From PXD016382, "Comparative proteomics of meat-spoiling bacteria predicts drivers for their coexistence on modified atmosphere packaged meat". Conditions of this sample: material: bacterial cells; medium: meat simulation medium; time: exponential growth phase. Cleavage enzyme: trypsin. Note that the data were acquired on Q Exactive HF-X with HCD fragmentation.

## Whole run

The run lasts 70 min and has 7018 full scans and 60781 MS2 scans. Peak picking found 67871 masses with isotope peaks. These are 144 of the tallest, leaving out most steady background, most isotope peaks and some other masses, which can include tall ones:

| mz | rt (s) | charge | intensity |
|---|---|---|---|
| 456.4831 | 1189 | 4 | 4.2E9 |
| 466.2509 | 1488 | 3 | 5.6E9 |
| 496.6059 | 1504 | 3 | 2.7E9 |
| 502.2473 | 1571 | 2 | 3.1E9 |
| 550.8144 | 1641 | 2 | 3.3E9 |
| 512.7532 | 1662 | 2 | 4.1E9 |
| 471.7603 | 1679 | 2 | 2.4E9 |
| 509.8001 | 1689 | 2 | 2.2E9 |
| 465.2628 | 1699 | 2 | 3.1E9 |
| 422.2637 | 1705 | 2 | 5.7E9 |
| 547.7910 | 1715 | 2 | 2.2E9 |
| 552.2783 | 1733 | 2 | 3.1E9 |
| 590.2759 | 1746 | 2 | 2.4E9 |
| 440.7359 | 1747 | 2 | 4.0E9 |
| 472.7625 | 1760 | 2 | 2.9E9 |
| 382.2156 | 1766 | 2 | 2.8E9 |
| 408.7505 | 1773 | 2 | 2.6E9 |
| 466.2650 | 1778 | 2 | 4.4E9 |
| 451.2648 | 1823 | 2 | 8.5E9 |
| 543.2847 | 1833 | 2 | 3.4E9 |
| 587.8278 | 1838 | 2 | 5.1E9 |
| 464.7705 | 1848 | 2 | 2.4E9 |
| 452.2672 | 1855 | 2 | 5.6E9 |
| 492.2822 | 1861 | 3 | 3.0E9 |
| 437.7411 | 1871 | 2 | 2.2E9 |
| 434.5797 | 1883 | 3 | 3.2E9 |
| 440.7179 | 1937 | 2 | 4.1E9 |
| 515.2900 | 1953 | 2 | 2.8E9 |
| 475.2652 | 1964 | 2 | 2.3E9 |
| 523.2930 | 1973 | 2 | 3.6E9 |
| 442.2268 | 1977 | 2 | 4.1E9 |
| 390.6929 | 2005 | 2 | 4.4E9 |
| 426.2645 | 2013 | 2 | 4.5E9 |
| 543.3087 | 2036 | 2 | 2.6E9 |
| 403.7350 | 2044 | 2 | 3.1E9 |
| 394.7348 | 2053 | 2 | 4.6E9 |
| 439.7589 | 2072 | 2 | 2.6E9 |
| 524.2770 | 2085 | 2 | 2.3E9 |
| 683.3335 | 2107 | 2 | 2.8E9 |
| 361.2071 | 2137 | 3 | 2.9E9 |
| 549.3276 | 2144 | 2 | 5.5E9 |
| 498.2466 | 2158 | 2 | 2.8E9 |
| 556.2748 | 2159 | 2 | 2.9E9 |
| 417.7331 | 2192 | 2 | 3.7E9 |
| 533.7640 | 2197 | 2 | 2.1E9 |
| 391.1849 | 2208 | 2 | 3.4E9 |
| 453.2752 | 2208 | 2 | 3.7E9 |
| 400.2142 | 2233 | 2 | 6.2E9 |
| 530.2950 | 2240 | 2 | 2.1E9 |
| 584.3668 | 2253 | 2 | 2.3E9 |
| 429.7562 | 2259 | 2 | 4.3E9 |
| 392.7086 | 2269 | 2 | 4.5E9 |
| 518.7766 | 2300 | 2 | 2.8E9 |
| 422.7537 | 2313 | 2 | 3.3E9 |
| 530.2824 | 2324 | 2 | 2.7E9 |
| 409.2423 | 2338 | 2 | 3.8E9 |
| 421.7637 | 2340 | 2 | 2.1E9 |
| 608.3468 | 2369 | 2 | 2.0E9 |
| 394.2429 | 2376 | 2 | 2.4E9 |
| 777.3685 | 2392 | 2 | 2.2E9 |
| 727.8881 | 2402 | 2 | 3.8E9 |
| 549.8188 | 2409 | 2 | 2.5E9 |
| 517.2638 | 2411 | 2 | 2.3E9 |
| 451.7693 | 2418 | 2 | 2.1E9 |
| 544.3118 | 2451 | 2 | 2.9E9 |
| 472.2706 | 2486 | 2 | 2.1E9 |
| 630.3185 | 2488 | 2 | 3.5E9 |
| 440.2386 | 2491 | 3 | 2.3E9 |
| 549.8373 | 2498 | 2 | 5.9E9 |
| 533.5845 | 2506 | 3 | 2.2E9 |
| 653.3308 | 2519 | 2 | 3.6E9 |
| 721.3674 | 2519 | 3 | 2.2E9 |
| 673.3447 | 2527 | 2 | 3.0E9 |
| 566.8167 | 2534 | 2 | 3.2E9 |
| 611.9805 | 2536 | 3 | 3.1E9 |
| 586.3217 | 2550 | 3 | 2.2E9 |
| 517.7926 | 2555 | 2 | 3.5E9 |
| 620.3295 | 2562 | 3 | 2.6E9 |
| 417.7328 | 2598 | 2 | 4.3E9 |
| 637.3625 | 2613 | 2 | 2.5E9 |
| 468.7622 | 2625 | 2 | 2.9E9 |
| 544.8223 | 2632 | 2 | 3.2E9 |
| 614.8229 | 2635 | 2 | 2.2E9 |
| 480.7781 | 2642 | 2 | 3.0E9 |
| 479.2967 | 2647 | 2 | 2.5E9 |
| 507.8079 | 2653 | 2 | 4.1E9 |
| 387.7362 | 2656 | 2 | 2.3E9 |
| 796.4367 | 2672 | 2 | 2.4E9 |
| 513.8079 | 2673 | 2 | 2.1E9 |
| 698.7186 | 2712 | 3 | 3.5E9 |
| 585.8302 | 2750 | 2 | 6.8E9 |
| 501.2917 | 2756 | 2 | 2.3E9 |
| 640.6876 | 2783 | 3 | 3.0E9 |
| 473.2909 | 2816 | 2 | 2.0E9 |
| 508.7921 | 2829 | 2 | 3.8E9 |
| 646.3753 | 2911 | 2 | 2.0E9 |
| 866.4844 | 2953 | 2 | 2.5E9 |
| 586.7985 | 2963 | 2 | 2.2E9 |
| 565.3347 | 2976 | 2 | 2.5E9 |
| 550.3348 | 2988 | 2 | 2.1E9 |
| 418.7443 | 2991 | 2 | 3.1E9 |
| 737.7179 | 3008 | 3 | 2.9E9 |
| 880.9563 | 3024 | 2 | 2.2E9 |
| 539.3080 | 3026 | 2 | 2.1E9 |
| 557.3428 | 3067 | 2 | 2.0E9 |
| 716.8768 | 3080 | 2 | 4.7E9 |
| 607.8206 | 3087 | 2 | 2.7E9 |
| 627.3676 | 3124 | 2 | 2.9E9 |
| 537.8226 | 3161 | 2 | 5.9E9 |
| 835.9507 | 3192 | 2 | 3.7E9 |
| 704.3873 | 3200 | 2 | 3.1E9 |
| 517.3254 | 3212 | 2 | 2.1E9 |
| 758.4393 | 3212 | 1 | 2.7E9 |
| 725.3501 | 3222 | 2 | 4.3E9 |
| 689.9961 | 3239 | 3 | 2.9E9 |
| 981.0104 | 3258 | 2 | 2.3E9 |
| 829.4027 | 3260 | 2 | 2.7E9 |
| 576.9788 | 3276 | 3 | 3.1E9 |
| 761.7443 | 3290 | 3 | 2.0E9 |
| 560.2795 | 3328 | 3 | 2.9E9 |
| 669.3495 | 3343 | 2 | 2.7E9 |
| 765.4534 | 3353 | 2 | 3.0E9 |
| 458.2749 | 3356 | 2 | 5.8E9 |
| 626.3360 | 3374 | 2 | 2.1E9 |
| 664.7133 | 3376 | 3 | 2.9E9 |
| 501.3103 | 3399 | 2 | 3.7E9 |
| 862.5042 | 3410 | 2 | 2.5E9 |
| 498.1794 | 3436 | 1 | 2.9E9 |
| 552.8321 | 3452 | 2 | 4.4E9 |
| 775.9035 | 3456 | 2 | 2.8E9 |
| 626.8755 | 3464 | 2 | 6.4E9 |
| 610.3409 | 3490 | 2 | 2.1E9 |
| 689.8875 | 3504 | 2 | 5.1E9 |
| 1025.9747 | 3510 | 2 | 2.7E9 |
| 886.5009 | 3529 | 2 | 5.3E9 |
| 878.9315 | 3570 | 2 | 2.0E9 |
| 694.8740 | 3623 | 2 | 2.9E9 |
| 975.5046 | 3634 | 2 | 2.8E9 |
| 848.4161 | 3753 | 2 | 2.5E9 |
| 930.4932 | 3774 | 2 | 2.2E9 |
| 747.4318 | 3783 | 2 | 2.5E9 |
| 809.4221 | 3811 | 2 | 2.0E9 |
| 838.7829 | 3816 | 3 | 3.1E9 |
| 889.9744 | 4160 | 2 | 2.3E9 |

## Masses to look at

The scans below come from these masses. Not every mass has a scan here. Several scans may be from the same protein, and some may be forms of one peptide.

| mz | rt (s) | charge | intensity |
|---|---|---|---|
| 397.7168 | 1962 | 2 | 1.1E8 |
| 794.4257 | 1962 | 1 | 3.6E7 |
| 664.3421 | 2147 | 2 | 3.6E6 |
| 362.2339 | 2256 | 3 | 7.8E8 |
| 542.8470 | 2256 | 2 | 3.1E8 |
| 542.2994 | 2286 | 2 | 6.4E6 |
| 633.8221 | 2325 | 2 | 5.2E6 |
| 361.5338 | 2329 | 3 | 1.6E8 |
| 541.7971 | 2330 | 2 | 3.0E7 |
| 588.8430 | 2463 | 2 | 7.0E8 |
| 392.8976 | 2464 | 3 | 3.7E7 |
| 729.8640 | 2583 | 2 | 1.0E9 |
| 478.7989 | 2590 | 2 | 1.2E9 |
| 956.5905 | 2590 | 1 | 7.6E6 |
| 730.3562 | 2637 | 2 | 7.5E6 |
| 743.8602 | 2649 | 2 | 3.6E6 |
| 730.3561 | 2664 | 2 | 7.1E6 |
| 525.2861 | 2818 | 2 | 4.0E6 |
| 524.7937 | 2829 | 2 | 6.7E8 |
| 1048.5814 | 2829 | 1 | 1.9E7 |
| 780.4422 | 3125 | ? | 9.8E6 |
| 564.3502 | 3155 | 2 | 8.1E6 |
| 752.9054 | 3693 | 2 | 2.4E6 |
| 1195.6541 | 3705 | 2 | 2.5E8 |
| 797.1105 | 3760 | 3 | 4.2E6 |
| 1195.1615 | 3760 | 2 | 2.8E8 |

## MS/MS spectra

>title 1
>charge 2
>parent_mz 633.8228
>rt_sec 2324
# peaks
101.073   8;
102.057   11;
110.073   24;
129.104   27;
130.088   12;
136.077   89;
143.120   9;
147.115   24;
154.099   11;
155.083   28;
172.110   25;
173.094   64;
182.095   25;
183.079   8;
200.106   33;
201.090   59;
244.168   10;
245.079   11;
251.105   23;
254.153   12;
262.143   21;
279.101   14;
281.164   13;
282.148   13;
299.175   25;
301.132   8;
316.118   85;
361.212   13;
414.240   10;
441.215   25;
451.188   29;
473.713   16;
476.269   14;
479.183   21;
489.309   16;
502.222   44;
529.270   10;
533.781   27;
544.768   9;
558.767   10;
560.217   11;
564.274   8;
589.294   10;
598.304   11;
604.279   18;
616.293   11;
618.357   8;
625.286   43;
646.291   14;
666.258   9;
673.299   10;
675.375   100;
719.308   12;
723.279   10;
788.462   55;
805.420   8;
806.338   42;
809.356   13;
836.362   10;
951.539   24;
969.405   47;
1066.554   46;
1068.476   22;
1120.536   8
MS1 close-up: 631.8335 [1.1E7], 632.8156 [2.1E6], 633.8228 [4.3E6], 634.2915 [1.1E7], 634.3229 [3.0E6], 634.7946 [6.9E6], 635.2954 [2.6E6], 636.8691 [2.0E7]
Ion assignments: none made
Interpretation: unidentified

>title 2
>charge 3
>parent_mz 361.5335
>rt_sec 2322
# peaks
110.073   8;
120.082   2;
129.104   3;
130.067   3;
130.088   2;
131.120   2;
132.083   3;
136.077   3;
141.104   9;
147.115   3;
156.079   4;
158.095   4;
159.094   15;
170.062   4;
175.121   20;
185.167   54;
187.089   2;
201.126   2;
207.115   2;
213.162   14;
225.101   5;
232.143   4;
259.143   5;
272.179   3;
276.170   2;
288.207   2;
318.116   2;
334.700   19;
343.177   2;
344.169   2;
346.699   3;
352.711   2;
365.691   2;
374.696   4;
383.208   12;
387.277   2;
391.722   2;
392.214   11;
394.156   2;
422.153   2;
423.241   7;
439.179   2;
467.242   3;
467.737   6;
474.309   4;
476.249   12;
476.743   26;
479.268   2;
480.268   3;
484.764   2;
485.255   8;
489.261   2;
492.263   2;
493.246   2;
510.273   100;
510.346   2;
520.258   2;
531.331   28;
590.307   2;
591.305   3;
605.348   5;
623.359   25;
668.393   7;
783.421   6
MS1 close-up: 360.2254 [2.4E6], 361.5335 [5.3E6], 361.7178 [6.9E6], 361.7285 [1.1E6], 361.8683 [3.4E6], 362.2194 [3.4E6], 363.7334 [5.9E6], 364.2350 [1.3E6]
Ion assignments:
- imm. W, 159.09
- b7(2+), 383.21
- y5, 476.25
- y8(2+), 392.21
- imm. H, 110.07
- y8, 783.42
- y1, 147.12
- a2, 272.18
- y1-H2O, 129.10
- y1-NH3, 130.09
Interpretation: WIHVAGTNGK
How sure: very likely, 90%
Alternatives: nothing close
From: Dihydrofolate synthase/folylpolyglutamate synthase (folC, A0A2X0R2X6, Brochothrix thermosphacta)

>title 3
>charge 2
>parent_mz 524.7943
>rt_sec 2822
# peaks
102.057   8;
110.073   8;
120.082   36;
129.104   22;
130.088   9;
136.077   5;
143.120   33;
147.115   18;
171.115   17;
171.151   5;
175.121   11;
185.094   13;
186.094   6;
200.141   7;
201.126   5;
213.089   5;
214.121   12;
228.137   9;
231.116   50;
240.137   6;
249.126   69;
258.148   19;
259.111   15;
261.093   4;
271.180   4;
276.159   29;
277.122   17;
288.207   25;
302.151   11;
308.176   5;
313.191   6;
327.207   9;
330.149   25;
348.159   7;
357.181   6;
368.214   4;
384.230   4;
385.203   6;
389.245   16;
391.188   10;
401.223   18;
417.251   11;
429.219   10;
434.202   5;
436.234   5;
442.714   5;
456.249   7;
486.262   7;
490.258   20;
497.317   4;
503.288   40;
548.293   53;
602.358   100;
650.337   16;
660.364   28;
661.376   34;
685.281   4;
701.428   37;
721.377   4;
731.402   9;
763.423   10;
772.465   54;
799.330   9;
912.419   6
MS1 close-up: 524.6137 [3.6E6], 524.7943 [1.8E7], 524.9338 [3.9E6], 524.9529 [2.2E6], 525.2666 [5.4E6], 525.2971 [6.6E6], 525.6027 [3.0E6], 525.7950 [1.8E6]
Ion assignments:
- y5, 602.36
- a2, 249.13
- y7, 772.47
- y4, 503.29
- y6, 701.43
- imm. F, 120.08
- internal AV-CO, 143.12
- y2, 276.16
- b3-H2O, 330.15
- y1-H2O, 129.10
- y2-H2O, 258.15
- y1, 147.12
- internal AV, 171.12
- b2, 277.12
- y3, 389.25
- b2-H2O, 259.11
- internal VN, 214.12
- b4-H2O, 429.22
- internal VNL, 327.21
- internal NL, 228.14
- y1-NH3, 130.09
- a1, 102.06
- y4-NH3, 486.26
- internal NL-CO, 200.14
- b3, 348.16
- internal VNLE, 456.25
- internal NLE, 357.18
- internal VVN, 313.19
- internal AVVN, 384.23
Interpretation: EFAVVNLEK
How sure: near certain, 99%
Alternatives: nothing close
From: Large ribosomal subunit protein uL15 (rplO, A0AB35G061)

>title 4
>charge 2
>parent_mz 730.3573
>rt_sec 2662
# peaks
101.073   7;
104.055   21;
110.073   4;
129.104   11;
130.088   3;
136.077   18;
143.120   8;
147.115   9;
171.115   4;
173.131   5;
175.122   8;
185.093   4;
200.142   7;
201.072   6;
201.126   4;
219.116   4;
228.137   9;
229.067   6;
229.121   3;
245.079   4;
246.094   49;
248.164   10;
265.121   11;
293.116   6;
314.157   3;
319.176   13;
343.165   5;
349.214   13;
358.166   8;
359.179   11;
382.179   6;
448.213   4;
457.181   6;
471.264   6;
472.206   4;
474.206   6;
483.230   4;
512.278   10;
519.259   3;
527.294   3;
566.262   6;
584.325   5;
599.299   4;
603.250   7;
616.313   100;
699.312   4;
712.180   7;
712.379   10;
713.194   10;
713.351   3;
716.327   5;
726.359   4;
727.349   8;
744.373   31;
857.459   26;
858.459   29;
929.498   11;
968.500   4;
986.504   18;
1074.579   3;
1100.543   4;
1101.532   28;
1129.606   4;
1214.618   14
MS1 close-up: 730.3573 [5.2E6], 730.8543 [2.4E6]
Ion assignments:
- y6, 616.31
- b2, 246.09
- y7, 744.37
- y8 M+1, 858.46
- y10, 1101.53
- y8, 857.46
- imm. M, 104.06
- y9, 986.50
- y11, 1214.62
- y3, 319.18
- b3, 359.18
- internal NL, 228.14
- y1, 175.12
- y7-NH3, 727.35
- internal LN(+0.98)E, 358.17
- imm. Q, 101.07
- internal NL-CO, 200.14
- b5, 603.25
- b4, 474.21
- b2-NH3, 229.07
- b4-NH3, 457.18
- internal NLN(+0.98), 343.17
- internal LN(+0.98)-CO, 201.13
- internal N(+0.98)E, 245.08
- y11-NH3(2+), 599.30
- y9-H2O, 968.50
- b6-NH3, 699.31
- y7-H2O, 726.36
- internal LN(+0.98), 229.12
- y5, 519.26
Interpretation: MNLN(+0.98)ELQPAEGSR
How sure: near certain, 99%
Alternatives: nothing close
From: Large ribosomal subunit protein uL15 (rplO, A0AB35G061)

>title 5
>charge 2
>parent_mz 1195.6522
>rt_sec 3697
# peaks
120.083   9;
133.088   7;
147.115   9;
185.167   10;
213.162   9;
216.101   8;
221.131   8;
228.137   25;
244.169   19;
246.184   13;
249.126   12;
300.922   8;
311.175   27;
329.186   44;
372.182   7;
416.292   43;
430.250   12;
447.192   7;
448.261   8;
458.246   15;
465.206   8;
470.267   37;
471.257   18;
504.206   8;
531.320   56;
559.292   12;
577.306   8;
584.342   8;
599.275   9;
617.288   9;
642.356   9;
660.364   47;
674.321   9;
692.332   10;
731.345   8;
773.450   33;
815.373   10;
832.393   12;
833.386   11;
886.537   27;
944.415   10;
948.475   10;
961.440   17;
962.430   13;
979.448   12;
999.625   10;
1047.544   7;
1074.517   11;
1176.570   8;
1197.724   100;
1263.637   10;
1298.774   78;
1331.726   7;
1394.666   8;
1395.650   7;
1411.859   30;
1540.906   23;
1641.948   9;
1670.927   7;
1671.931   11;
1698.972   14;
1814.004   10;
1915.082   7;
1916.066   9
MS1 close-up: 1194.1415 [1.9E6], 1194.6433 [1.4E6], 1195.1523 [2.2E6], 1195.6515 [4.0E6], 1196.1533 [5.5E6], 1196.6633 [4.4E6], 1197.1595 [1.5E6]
Ion assignments:
- y11, 1197.72
- y12, 1298.77
- y5, 531.32
- y6, 660.36
- b3, 329.19
- y4, 416.29
- y7, 773.45
- y13, 1411.86
- y8, 886.54
- b3-H2O, 311.18
- b2, 228.14
- y14, 1540.91
- b9-H2O, 961.44
- b4-H2O, 458.25
- y16, 1698.97
- b9-NH3, 962.43
- y2, 246.18
- internal TF, 249.13
- b8-H2O, 832.39
- b9, 979.45
- b5-H2O, 559.29
- b8-NH3, 833.39
- b10-H2O, 1074.52
- internal IV-CO, 185.17
- b6, 692.33
- y9, 999.63
- y17, 1814.00
- imm. F, 120.08
- internal IV, 213.16
- b6-H2O, 674.32
- y1, 147.12
- y6-H2O, 642.36
- y15, 1641.95
- b5, 577.31
- internal NT, 216.10
- internal TF-CO, 221.13
- b7-H2O, 731.35
- internal TFTD, 465.21
Interpretation: LNTFTDGTEITPTLLIEN(+0.98)GIVK
How sure: near certain, 99%
Alternatives: nothing close
From: Large ribosomal subunit protein uL15 (rplO, A0AB35G061)

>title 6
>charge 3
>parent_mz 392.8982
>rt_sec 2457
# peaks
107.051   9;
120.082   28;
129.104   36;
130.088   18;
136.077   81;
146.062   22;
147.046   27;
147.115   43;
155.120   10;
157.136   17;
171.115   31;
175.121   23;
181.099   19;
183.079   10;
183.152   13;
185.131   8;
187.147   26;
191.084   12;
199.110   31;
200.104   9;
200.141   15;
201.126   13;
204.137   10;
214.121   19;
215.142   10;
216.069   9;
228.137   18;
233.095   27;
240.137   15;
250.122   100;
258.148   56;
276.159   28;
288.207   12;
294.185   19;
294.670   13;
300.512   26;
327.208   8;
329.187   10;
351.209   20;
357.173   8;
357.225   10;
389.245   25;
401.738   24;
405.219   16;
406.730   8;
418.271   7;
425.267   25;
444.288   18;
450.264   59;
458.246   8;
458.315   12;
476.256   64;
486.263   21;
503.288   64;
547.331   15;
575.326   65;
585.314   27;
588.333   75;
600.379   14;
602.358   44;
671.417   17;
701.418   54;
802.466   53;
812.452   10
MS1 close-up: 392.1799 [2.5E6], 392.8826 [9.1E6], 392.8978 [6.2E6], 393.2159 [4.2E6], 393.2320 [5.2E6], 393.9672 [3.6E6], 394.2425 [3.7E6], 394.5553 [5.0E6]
Relative to scan 3, this peptide measures about 128.10 Da heavier. Recurring here: that scan's y1, y2, y3, y4 and y5. Shifted by that mass: that scan's b2 to 405.22 (b3 here), b3 to 476.26 (b4 here).
Ion assignments:
- b5, 575.33
- y4, 503.29
- b4, 476.26
- b2, 258.15
- y5, 602.36
- y1, 147.12
- y1-H2O, 129.10
- y2, 276.16
- imm. F, 120.08
- y3, 389.25
- y4-NH3, 486.26
- y1-NH3, 130.09
- b3, 405.22
- b2-H2O, 240.14
- a5, 547.33
- b6-NH3(2+), 329.19
- internal VNL, 327.21
- b4-H2O, 458.25
Interpretation: KEFAVVNLEK
How sure: near certain, 99%
Alternatives: nothing close
From: Large ribosomal subunit protein uL15 (rplO, A0AB35G061)
Another precursor seems to contribute: NYPTIYHLR/3 at m/z 392.88, with y1 175.12, y2 288.21, y3 425.27, y4 588.33, y5 701.42, y6 802.47

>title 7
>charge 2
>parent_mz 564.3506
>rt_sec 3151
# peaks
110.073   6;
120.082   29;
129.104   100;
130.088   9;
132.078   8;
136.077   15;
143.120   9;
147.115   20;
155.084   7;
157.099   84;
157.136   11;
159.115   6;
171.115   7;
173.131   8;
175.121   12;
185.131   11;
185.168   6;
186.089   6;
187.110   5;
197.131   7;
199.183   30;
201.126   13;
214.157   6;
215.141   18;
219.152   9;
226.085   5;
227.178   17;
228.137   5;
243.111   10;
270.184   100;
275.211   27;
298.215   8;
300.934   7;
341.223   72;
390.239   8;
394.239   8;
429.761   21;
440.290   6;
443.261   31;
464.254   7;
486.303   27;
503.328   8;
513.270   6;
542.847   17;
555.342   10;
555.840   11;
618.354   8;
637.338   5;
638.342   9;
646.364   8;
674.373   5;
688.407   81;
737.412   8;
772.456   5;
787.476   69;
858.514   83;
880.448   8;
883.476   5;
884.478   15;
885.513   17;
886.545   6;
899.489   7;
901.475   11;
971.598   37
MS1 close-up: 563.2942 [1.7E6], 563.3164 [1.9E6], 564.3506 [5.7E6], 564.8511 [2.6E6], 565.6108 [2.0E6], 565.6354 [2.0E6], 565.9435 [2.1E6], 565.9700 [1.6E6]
Ion assignments:
- b2, 270.18
- a1, 129.10
- b1, 157.10
- y8, 858.51
- y6, 688.41
- b3, 341.22
- y7, 787.48
- y9, 971.60
- y2, 275.21
- y9(2+), 486.30
- y8(2+), 429.76
- y1, 147.12
- internal LA-CO, 157.14
- parent-NH3(2+), 555.84
- internal LA, 185.13
- parent-H2O(2+), 555.34
- internal AV-CO, 143.12
- y1-NH3, 130.09
- y7(2+), 394.24
- y3, 390.24
- y4, 503.33
- internal AV, 171.12
- b4, 440.29
- internal GQ, 186.09
- internal AVG, 228.14
Interpretation: (+43.01)-ILAVGQLDKK
How sure: very likely, 90%
Alternatives: nothing close
From: Large ribosomal subunit protein uL15 (rplO, A0AB35G061)

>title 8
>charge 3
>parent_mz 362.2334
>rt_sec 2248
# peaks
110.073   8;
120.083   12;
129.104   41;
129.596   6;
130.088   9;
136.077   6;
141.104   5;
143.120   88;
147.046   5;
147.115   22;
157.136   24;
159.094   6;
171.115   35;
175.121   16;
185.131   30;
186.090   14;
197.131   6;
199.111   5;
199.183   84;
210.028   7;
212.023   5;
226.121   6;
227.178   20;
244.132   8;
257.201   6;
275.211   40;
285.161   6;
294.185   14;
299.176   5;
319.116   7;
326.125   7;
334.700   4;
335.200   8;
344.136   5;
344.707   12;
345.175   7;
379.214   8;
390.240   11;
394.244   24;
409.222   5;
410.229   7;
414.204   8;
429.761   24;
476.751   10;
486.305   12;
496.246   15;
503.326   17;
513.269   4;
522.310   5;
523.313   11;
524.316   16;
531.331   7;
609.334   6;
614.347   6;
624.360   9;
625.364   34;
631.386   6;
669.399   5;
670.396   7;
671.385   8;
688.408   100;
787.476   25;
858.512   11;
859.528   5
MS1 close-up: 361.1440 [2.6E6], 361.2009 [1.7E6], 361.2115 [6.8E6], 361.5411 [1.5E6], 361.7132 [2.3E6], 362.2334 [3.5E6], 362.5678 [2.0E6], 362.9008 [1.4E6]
Compared with scan 7, this peptide measures about 43.01 Da lighter. The peaks in common include that scan's y3, y4, y6, y7, y7(2+), y8, y8(2+) and y9(2+). Shifted by that mass: that scan's b2 to 227.18.
Ion assignments:
- y6, 688.41
- internal AV-CO, 143.12
- a2, 199.18
- y1-H2O, 129.10
- y2, 275.21
- internal AV, 171.12
- internal LA, 185.13
- y7, 787.48
- internal LA-CO, 157.14
- y8(2+), 429.76
- y7(2+), 394.24
- y1, 147.12
- b2, 227.18
- y4, 503.33
- internal GQ, 186.09
- y6(2+), 344.71
- y9(2+), 486.31
- y3, 390.24
- y8, 858.51
- y1-NH3, 130.09
- y6-NH3, 671.39
- internal GQLD, 414.20
- internal DK, 244.13
- y6-H2O, 670.40
- internal VGQ, 285.16
- y2-H2O, 257.20
- y5, 631.39
- y2-NH3(2+), 129.60
- internal GQL, 299.18
Interpretation: ILAVGQLDKK
How sure: near certain, 99%
Alternatives: nothing close
From: Large ribosomal subunit protein uL15 (rplO, A0AB35G061)

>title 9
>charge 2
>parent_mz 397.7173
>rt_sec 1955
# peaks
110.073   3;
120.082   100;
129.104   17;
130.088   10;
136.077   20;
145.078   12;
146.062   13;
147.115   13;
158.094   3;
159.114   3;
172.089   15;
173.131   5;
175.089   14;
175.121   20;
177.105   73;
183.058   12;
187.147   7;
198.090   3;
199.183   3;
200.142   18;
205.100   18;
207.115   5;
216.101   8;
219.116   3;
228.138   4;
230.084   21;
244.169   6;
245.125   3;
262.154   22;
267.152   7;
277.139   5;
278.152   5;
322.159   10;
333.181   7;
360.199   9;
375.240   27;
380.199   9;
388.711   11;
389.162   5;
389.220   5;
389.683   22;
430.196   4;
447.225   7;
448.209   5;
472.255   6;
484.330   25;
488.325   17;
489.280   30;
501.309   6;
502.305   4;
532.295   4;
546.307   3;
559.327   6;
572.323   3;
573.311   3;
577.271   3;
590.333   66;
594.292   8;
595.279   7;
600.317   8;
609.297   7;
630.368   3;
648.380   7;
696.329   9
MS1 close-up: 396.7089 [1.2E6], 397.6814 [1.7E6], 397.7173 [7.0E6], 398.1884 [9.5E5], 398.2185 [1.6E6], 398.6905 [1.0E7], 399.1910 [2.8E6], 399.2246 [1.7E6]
Ion assignments:
- imm. F, 120.08
- a2, 177.11
- y5, 590.33
- y4, 489.28
- y3, 375.24
- y2, 262.15
- y1, 175.12
- internal NI-CO, 200.14
- b2, 205.10
- parent-H2O(2+), 388.71
- y6-H2O(2+), 360.20
- internal TN, 216.10
- y4-NH3, 472.26
- a3, 278.15
- internal NI, 228.14
- y5-H2O, 572.32
- y1-NH3, 158.09
- y5-NH3, 573.31
- y2-NH3, 245.13
- internal TN-H2O, 198.09
Interpretation: GFTNISR
How sure: near certain, 98%
Alternatives: nothing close
From: Large ribosomal subunit protein uL15 (rplO, A0AB35G061)

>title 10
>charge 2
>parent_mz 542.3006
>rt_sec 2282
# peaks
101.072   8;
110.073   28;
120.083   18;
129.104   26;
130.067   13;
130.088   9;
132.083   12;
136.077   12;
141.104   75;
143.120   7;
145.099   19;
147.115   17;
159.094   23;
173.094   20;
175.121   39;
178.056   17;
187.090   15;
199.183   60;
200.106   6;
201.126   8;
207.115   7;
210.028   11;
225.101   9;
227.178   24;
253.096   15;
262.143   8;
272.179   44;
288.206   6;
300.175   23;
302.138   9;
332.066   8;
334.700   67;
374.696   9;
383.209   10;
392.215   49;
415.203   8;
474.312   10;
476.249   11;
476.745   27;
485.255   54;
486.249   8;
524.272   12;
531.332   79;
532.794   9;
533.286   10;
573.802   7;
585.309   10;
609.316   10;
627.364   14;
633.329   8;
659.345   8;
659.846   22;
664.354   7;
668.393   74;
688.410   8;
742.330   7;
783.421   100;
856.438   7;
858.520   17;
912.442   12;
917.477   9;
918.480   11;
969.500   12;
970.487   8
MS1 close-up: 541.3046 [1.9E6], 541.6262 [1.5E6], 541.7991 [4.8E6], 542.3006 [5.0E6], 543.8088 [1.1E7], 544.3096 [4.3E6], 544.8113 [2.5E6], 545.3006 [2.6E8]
Ion assignments:
- y8, 783.42
- y8(2+), 392.22
- a2, 272.18
- imm. H, 110.07
- y1-H2O, 129.10
- b2, 300.18
- imm. W, 159.09
- y1, 147.12
- y5, 476.25
- b7(2+), 383.21
- parent-NH3(2+), 533.29
- parent-H2O(2+), 532.79
- y1-NH3, 130.09
Interpretation: WIHVAGTNGK isolated at M+1
How sure: very likely, 95%
Alternatives: nothing close
From: Dihydrofolate synthase/folylpolyglutamate synthase (folC, A0A2X0R2X6, Brochothrix thermosphacta)

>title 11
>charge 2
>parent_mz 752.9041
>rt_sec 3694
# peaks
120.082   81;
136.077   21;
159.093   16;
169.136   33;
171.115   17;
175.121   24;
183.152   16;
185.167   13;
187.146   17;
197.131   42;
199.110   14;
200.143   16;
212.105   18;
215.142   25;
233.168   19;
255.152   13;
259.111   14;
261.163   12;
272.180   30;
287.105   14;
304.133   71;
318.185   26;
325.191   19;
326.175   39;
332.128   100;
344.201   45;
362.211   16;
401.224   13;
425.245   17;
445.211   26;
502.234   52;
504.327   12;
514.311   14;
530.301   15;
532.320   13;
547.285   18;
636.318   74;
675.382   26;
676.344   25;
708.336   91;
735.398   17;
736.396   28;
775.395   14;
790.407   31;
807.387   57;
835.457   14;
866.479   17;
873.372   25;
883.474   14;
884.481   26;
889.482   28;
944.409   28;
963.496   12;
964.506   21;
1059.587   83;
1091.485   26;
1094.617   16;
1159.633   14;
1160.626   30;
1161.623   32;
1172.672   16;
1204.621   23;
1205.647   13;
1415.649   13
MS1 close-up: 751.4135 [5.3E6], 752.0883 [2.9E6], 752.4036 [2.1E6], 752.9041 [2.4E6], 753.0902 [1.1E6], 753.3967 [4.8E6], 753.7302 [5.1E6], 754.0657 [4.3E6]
Ion assignments: none made
Interpretation: unassigned

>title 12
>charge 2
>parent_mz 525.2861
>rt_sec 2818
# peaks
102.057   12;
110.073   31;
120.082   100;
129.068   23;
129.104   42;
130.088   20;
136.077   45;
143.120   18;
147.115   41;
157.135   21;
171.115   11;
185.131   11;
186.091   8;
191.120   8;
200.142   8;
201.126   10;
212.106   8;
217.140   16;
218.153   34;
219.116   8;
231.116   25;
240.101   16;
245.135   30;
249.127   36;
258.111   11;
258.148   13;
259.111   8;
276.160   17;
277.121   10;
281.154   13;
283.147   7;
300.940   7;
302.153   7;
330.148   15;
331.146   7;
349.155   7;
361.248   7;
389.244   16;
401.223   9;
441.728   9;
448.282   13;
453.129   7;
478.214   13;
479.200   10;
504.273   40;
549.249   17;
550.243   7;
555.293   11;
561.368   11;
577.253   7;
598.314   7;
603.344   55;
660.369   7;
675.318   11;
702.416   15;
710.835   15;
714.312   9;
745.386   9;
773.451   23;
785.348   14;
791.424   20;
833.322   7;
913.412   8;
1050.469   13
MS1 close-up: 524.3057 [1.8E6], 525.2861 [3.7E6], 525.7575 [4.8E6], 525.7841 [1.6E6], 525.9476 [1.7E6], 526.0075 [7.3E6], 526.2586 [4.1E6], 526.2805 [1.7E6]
Compared with scan 3, the neutral mass is about 0.98 Da heavier. Shared peaks include that scan's b2, y1, y2 and y3. Shifted by that mass: that scan's y4 to 504.27, y5 to 603.34, y6 to 702.42, y7 to 773.45.
Ion assignments:
- imm. F, 120.08
- y5, 603.34
- y1-H2O, 129.10
- y1, 147.12
- y4, 504.27
- a2, 249.13
- y7, 773.45
- y1-NH3, 130.09
- y2, 276.16
- y3, 389.24
- y6, 702.42
- b3-H2O, 330.15
- y2-H2O, 258.15
- a1, 102.06
- b2, 277.12
- b2-H2O, 259.11
Interpretation: EFAVVN(+0.98)LEK
How sure: near certain, 99%
Alternatives: nothing close
From: Large ribosomal subunit protein uL15 (rplO, A0AB35G061)

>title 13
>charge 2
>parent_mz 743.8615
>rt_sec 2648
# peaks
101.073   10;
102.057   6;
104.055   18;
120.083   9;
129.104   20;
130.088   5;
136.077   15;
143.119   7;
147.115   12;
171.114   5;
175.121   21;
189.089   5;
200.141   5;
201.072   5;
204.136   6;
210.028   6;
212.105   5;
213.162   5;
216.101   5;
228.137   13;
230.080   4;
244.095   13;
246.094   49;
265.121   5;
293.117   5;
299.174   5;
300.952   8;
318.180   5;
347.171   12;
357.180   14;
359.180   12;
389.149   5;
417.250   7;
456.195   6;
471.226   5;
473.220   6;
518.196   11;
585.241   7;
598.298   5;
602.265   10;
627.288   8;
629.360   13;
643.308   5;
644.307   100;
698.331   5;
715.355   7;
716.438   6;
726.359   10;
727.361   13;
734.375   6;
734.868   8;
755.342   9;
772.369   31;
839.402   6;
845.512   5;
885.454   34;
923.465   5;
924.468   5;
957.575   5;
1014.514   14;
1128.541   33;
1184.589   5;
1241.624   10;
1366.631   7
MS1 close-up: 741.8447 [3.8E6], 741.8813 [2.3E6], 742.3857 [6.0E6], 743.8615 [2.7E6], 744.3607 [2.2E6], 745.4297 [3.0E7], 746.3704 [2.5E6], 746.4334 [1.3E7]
Against scan 4, this peptide measures about 27.01 Da heavier. Recurring here: scan 4's b2, b3 and y1. Shifted by that mass: that scan's y10 to 1128.54, y11 to 1241.62.
Ion assignments:
- y6, 644.31
- b2, 246.09
- y8, 885.45
- y10, 1128.54
- y7, 772.37
- y1, 175.12
- imm. M, 104.06
- internal LNE, 357.18
- internal NE, 244.10
- internal NL, 228.14
- b3, 359.18
- y3, 347.17
- y11, 1241.62
- imm. Q, 101.07
- b5, 602.27
- y7-NH3, 755.34
- y6-NH3, 627.29
- b5-NH3, 585.24
- b6, 715.36
- b4-NH3, 456.20
- b4, 473.22
- imm. E, 102.06
- internal NL-CO, 200.14
- b6-NH3, 698.33
- internal NLNE, 471.23
- internal NE-CO, 216.10
Interpretation: MNLNELQPAEGS(+27.99)R
How sure: very likely, 85%
Alternatives: something unlisted, long shot, 15%
From: Large ribosomal subunit protein uL15 (rplO, A0AB35G061)

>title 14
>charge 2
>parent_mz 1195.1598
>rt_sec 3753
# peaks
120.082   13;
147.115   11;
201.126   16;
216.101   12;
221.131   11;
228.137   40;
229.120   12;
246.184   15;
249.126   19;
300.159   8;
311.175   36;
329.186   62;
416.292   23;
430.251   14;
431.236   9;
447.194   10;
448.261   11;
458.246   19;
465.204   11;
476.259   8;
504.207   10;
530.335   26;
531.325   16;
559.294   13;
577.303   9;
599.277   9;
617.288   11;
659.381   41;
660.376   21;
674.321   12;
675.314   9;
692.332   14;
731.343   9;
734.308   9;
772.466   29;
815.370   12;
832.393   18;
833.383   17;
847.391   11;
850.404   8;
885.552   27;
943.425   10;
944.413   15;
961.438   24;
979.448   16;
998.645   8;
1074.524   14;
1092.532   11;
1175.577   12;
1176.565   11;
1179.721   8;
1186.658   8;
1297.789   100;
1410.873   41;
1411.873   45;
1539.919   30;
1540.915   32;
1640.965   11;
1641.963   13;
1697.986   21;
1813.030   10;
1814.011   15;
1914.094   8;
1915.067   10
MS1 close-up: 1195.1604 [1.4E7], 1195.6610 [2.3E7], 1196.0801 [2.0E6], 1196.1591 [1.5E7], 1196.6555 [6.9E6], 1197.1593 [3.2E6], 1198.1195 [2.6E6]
Relative to scan 5, the neutral mass is about 0.98 Da lighter. Recurring here: scan 5's b2, b3, b5, b6, b9, y1, y2 and y4. Shifted by that mass: that scan's y5 to 530.34, y6 to 659.38, y7 to 772.47, y8 to 885.55, y9 to 998.65.
Ion assignments:
- y12, 1297.79
- b3, 329.19
- y13 M+1, 1411.87
- y13, 1410.87
- y6, 659.38
- b2, 228.14
- b3-H2O, 311.18
- y14 M+1, 1540.92
- y14, 1539.92
- y7, 772.47
- y8, 885.55
- y5, 530.34
- b9-H2O, 961.44
- y4, 416.29
- y16, 1697.99
- b4-H2O, 458.25
- internal TF, 249.13
- b8-H2O, 832.39
- b8-NH3, 833.38
- b9, 979.45
- y2, 246.18
- b10-H2O, 1074.52
- b6, 692.33
- b5-H2O, 559.29
- y15 M+1, 1641.96
- imm. F, 120.08
- b6-H2O, 674.32
- internal NT, 216.10
- b11-H2O, 1175.58
- a4, 448.26
- y1, 147.12
- internal TFTD, 465.20
- b11-NH3, 1176.57
- b10, 1092.53
- y15, 1640.97
- internal TF-CO, 221.13
- y17, 1813.03
- b5, 577.30
- b7-H2O, 731.34
- b4, 476.26
- b8, 850.40
- y11-NH3, 1179.72
- parent-NH3(2+), 1186.66
- internal TPT, 300.16
- y9, 998.65
Interpretation: LNTFTDGTEITPTLLIENGIVK
How sure: near certain, 99%
Alternatives: nothing close
From: Large ribosomal subunit protein uL15 (rplO, A0AB35G061)

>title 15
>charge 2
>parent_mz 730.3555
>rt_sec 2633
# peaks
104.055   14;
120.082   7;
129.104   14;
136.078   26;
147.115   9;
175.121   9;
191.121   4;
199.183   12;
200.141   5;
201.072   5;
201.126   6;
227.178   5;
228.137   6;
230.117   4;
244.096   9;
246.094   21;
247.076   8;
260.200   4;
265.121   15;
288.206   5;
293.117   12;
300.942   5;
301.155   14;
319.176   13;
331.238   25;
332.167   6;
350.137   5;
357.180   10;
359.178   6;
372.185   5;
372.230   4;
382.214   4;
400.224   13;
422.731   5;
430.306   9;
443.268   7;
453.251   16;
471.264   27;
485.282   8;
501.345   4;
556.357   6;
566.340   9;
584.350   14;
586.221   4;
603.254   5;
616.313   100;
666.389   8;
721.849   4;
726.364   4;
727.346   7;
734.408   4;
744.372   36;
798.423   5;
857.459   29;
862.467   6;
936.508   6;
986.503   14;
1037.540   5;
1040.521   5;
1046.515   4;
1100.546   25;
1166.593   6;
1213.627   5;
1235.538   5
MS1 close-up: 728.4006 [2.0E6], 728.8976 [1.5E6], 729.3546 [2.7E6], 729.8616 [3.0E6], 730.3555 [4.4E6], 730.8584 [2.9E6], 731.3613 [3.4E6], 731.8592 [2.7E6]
The same precursor as scan 4 and at about the same time. A modification may sit on another residue here, which would move the fragments between the two sites. Recurring here: that scan's b5, y1, y3, y6, y7, y8 and y9.
Ion assignments:
- y6, 616.31
- y7, 744.37
- y8, 857.46
- y10, 1100.55
- y9, 986.50
- imm. M, 104.06
- y3, 319.18
- internal LNE, 357.18
- y1, 175.12
- b2, 247.08
- y7-NH3, 727.35
- a3, 332.17
- y11, 1213.63
- b5, 603.25
- b5-NH3, 586.22
- y7-H2O, 726.36
Interpretation: MN(+0.98)LNELQPAEGSR
How sure: very likely, 90%
Alternatives: nothing close
From: Large ribosomal subunit protein uL15 (rplO, A0AB35G061)

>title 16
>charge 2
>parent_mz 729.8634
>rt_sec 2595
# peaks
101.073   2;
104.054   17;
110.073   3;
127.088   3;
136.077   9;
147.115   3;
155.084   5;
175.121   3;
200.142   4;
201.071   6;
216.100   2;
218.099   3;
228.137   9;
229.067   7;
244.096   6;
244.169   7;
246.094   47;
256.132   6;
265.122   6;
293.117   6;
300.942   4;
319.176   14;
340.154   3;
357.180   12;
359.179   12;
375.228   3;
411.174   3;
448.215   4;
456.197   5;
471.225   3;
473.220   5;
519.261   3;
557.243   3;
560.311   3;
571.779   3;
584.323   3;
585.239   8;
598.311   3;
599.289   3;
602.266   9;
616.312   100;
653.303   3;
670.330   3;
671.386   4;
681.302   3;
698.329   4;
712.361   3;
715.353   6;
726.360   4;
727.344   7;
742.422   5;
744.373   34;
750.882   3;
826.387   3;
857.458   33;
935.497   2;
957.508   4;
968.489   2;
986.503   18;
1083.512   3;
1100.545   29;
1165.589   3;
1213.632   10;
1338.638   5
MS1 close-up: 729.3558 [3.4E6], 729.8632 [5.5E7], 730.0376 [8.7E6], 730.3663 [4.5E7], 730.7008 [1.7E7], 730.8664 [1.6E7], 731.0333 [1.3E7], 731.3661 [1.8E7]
Compared with scan 15, this peptide measures about 0.98 Da lighter. Shared peaks include that scan's y1, y3, y6, y7, y8, y9, y10 and y11. Moved by the same mass: scan 15's b2 to 246.09, b5 to 602.27.
Ion assignments:
- y6, 616.31
- b2, 246.09
- y7, 744.37
- y8, 857.46
- y10, 1100.55
- y9, 986.50
- imm. M, 104.05
- y3, 319.18
- internal LNE, 357.18
- b3, 359.18
- y11, 1213.63
- internal NL, 228.14
- b5, 602.27
- b5-NH3, 585.24
- y7-NH3, 727.34
- b2-NH3, 229.07
- internal NE, 244.10
- b6, 715.35
- b4-NH3, 456.20
- b4, 473.22
- y7-H2O, 726.36
- b6-NH3, 698.33
- internal NL-CO, 200.14
- y5, 519.26
- y1, 175.12
- y11-H2O(2+), 598.31
- internal NLNE, 471.23
- y10-NH3, 1083.51
- y6-NH3, 599.29
- a2, 218.10
- b7-NH3, 826.39
- y9-H2O, 968.49
- internal NE-CO, 216.10
- imm. Q, 101.07
Interpretation: MNLNELQPAEGSR
How sure: near certain, 99%
Alternatives: nothing close
From: Large ribosomal subunit protein uL15 (rplO, A0AB35G061)

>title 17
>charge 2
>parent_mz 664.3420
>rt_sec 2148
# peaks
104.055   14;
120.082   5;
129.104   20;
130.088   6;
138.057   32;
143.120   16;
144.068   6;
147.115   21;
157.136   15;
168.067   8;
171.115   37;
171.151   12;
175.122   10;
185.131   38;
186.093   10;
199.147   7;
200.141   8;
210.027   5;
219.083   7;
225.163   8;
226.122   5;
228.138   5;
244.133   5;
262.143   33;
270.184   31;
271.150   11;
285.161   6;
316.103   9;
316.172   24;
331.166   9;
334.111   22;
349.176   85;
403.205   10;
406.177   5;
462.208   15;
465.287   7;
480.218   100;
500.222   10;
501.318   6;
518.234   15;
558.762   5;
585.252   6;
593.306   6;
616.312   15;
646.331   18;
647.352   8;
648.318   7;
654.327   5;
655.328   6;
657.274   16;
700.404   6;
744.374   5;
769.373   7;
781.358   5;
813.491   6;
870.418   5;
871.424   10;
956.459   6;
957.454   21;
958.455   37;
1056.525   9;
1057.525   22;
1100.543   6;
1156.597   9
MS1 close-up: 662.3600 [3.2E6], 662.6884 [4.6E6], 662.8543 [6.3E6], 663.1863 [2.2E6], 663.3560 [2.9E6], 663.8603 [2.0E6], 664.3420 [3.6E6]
Compared with scan 16, the neutral mass is about 131.04 Da lighter. The peaks in common include scan 16's y1, y6, y7 and y10. Moved by the same mass: scan 16's b3 to 228.14 (b2 here).
Ion assignments:
- y6, 616.31
- y1, 175.12
- a2, 200.14
- y10, 1100.54
- y7, 744.37
- b2, 228.14
Interpretation: NLNELQPAEGSR
How sure: very likely, 90%
Alternatives: nothing close
From: Large ribosomal subunit protein uL15 (rplO, A0AB35G061)

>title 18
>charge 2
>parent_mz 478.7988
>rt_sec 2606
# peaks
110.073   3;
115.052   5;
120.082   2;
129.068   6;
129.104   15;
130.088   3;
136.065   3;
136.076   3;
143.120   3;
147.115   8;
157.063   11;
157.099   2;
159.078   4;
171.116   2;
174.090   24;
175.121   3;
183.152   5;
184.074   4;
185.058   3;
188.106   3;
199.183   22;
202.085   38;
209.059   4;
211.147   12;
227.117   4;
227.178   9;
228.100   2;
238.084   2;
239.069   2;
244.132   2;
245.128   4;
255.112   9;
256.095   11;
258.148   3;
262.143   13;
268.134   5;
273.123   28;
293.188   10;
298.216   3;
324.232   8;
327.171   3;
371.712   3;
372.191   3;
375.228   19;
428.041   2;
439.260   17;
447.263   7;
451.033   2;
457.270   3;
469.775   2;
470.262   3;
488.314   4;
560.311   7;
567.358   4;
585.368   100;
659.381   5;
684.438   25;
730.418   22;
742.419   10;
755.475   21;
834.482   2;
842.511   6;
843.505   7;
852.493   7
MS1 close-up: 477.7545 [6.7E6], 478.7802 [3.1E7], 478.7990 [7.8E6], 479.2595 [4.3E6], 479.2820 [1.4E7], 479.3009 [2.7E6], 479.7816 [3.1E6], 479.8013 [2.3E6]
Against scan 8, this peptide measures about 128.10 Da lighter. Shared peaks include that scan's b2 and y1. Moved by the same mass: that scan's y3 to 262.14 (y2 here), y4 to 375.23 (y3 here), y6 to 560.31 (y5 here), y7 to 659.38 (y6 here), y8 to 730.42 (y7 here).
Ion assignments:
- y7, 730.42
- a2, 199.18
- y3, 375.23
- y1-H2O, 129.10
- y2, 262.14
- b2, 227.18
- y1, 147.12
- y8, 843.51
- y5, 560.31
- y6, 659.38
- y1-NH3, 130.09
- b3, 298.22
- y2-H2O, 244.13
Interpretation: ILAVGQLDK
How sure: near certain, 99%
Alternatives: nothing close
From: Large ribosomal subunit protein uL15 (rplO, A0AB35G061)

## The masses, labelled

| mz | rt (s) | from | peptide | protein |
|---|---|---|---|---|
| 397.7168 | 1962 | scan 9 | GFTNISR | rplO |
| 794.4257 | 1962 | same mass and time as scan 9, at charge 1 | GFTNISR | rplO |
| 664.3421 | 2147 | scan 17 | NLNELQPAEGSR | rplO |
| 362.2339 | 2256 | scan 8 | ILAVGQLDKK | rplO |
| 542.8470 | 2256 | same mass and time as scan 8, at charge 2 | ILAVGQLDKK | rplO |
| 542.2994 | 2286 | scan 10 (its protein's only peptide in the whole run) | WIHVAGTNGK isolated at M+1 | folC (rests on one peptide) |
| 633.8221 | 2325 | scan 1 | no label | - |
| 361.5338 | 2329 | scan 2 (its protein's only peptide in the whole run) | WIHVAGTNGK | folC (rests on one peptide) |
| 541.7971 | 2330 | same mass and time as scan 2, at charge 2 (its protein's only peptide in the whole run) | WIHVAGTNGK | folC (rests on one peptide) |
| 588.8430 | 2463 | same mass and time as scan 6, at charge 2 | KEFAVVNLEK | rplO |
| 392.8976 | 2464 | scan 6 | KEFAVVNLEK | rplO |
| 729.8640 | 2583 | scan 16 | MNLNELQPAEGSR | rplO |
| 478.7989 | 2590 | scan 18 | ILAVGQLDK | rplO |
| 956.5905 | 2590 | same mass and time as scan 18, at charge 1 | ILAVGQLDK | rplO |
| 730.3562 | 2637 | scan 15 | MN(+0.98)LNELQPAEGSR | rplO |
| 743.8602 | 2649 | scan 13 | MNLNELQPAEGS(+27.99)R | rplO |
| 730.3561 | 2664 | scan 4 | MNLN(+0.98)ELQPAEGSR | rplO |
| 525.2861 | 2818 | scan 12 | EFAVVN(+0.98)LEK | rplO |
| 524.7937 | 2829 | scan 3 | EFAVVNLEK | rplO |
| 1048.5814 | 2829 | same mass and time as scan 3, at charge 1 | EFAVVNLEK | rplO |
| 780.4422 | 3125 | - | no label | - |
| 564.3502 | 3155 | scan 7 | (+43.01)-ILAVGQLDKK | rplO |
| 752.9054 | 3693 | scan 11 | no label | - |
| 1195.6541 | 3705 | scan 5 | LNTFTDGTEITPTLLIEN(+0.98)GIVK | rplO |
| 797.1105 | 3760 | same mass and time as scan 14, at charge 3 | LNTFTDGTEITPTLLIENGIVK | rplO |
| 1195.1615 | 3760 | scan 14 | LNTFTDGTEITPTLLIENGIVK | rplO |

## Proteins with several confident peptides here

- Scans 3, 4, 5, 6, 7, 8, 9, 12, 13, 14, 15, 16, 17 and 18: 8 peptides of Large ribosomal subunit protein uL15 (rplO, A0AB35G061). These scans cover residues 1-13, 63-101 and 109-118 of its 144 residues.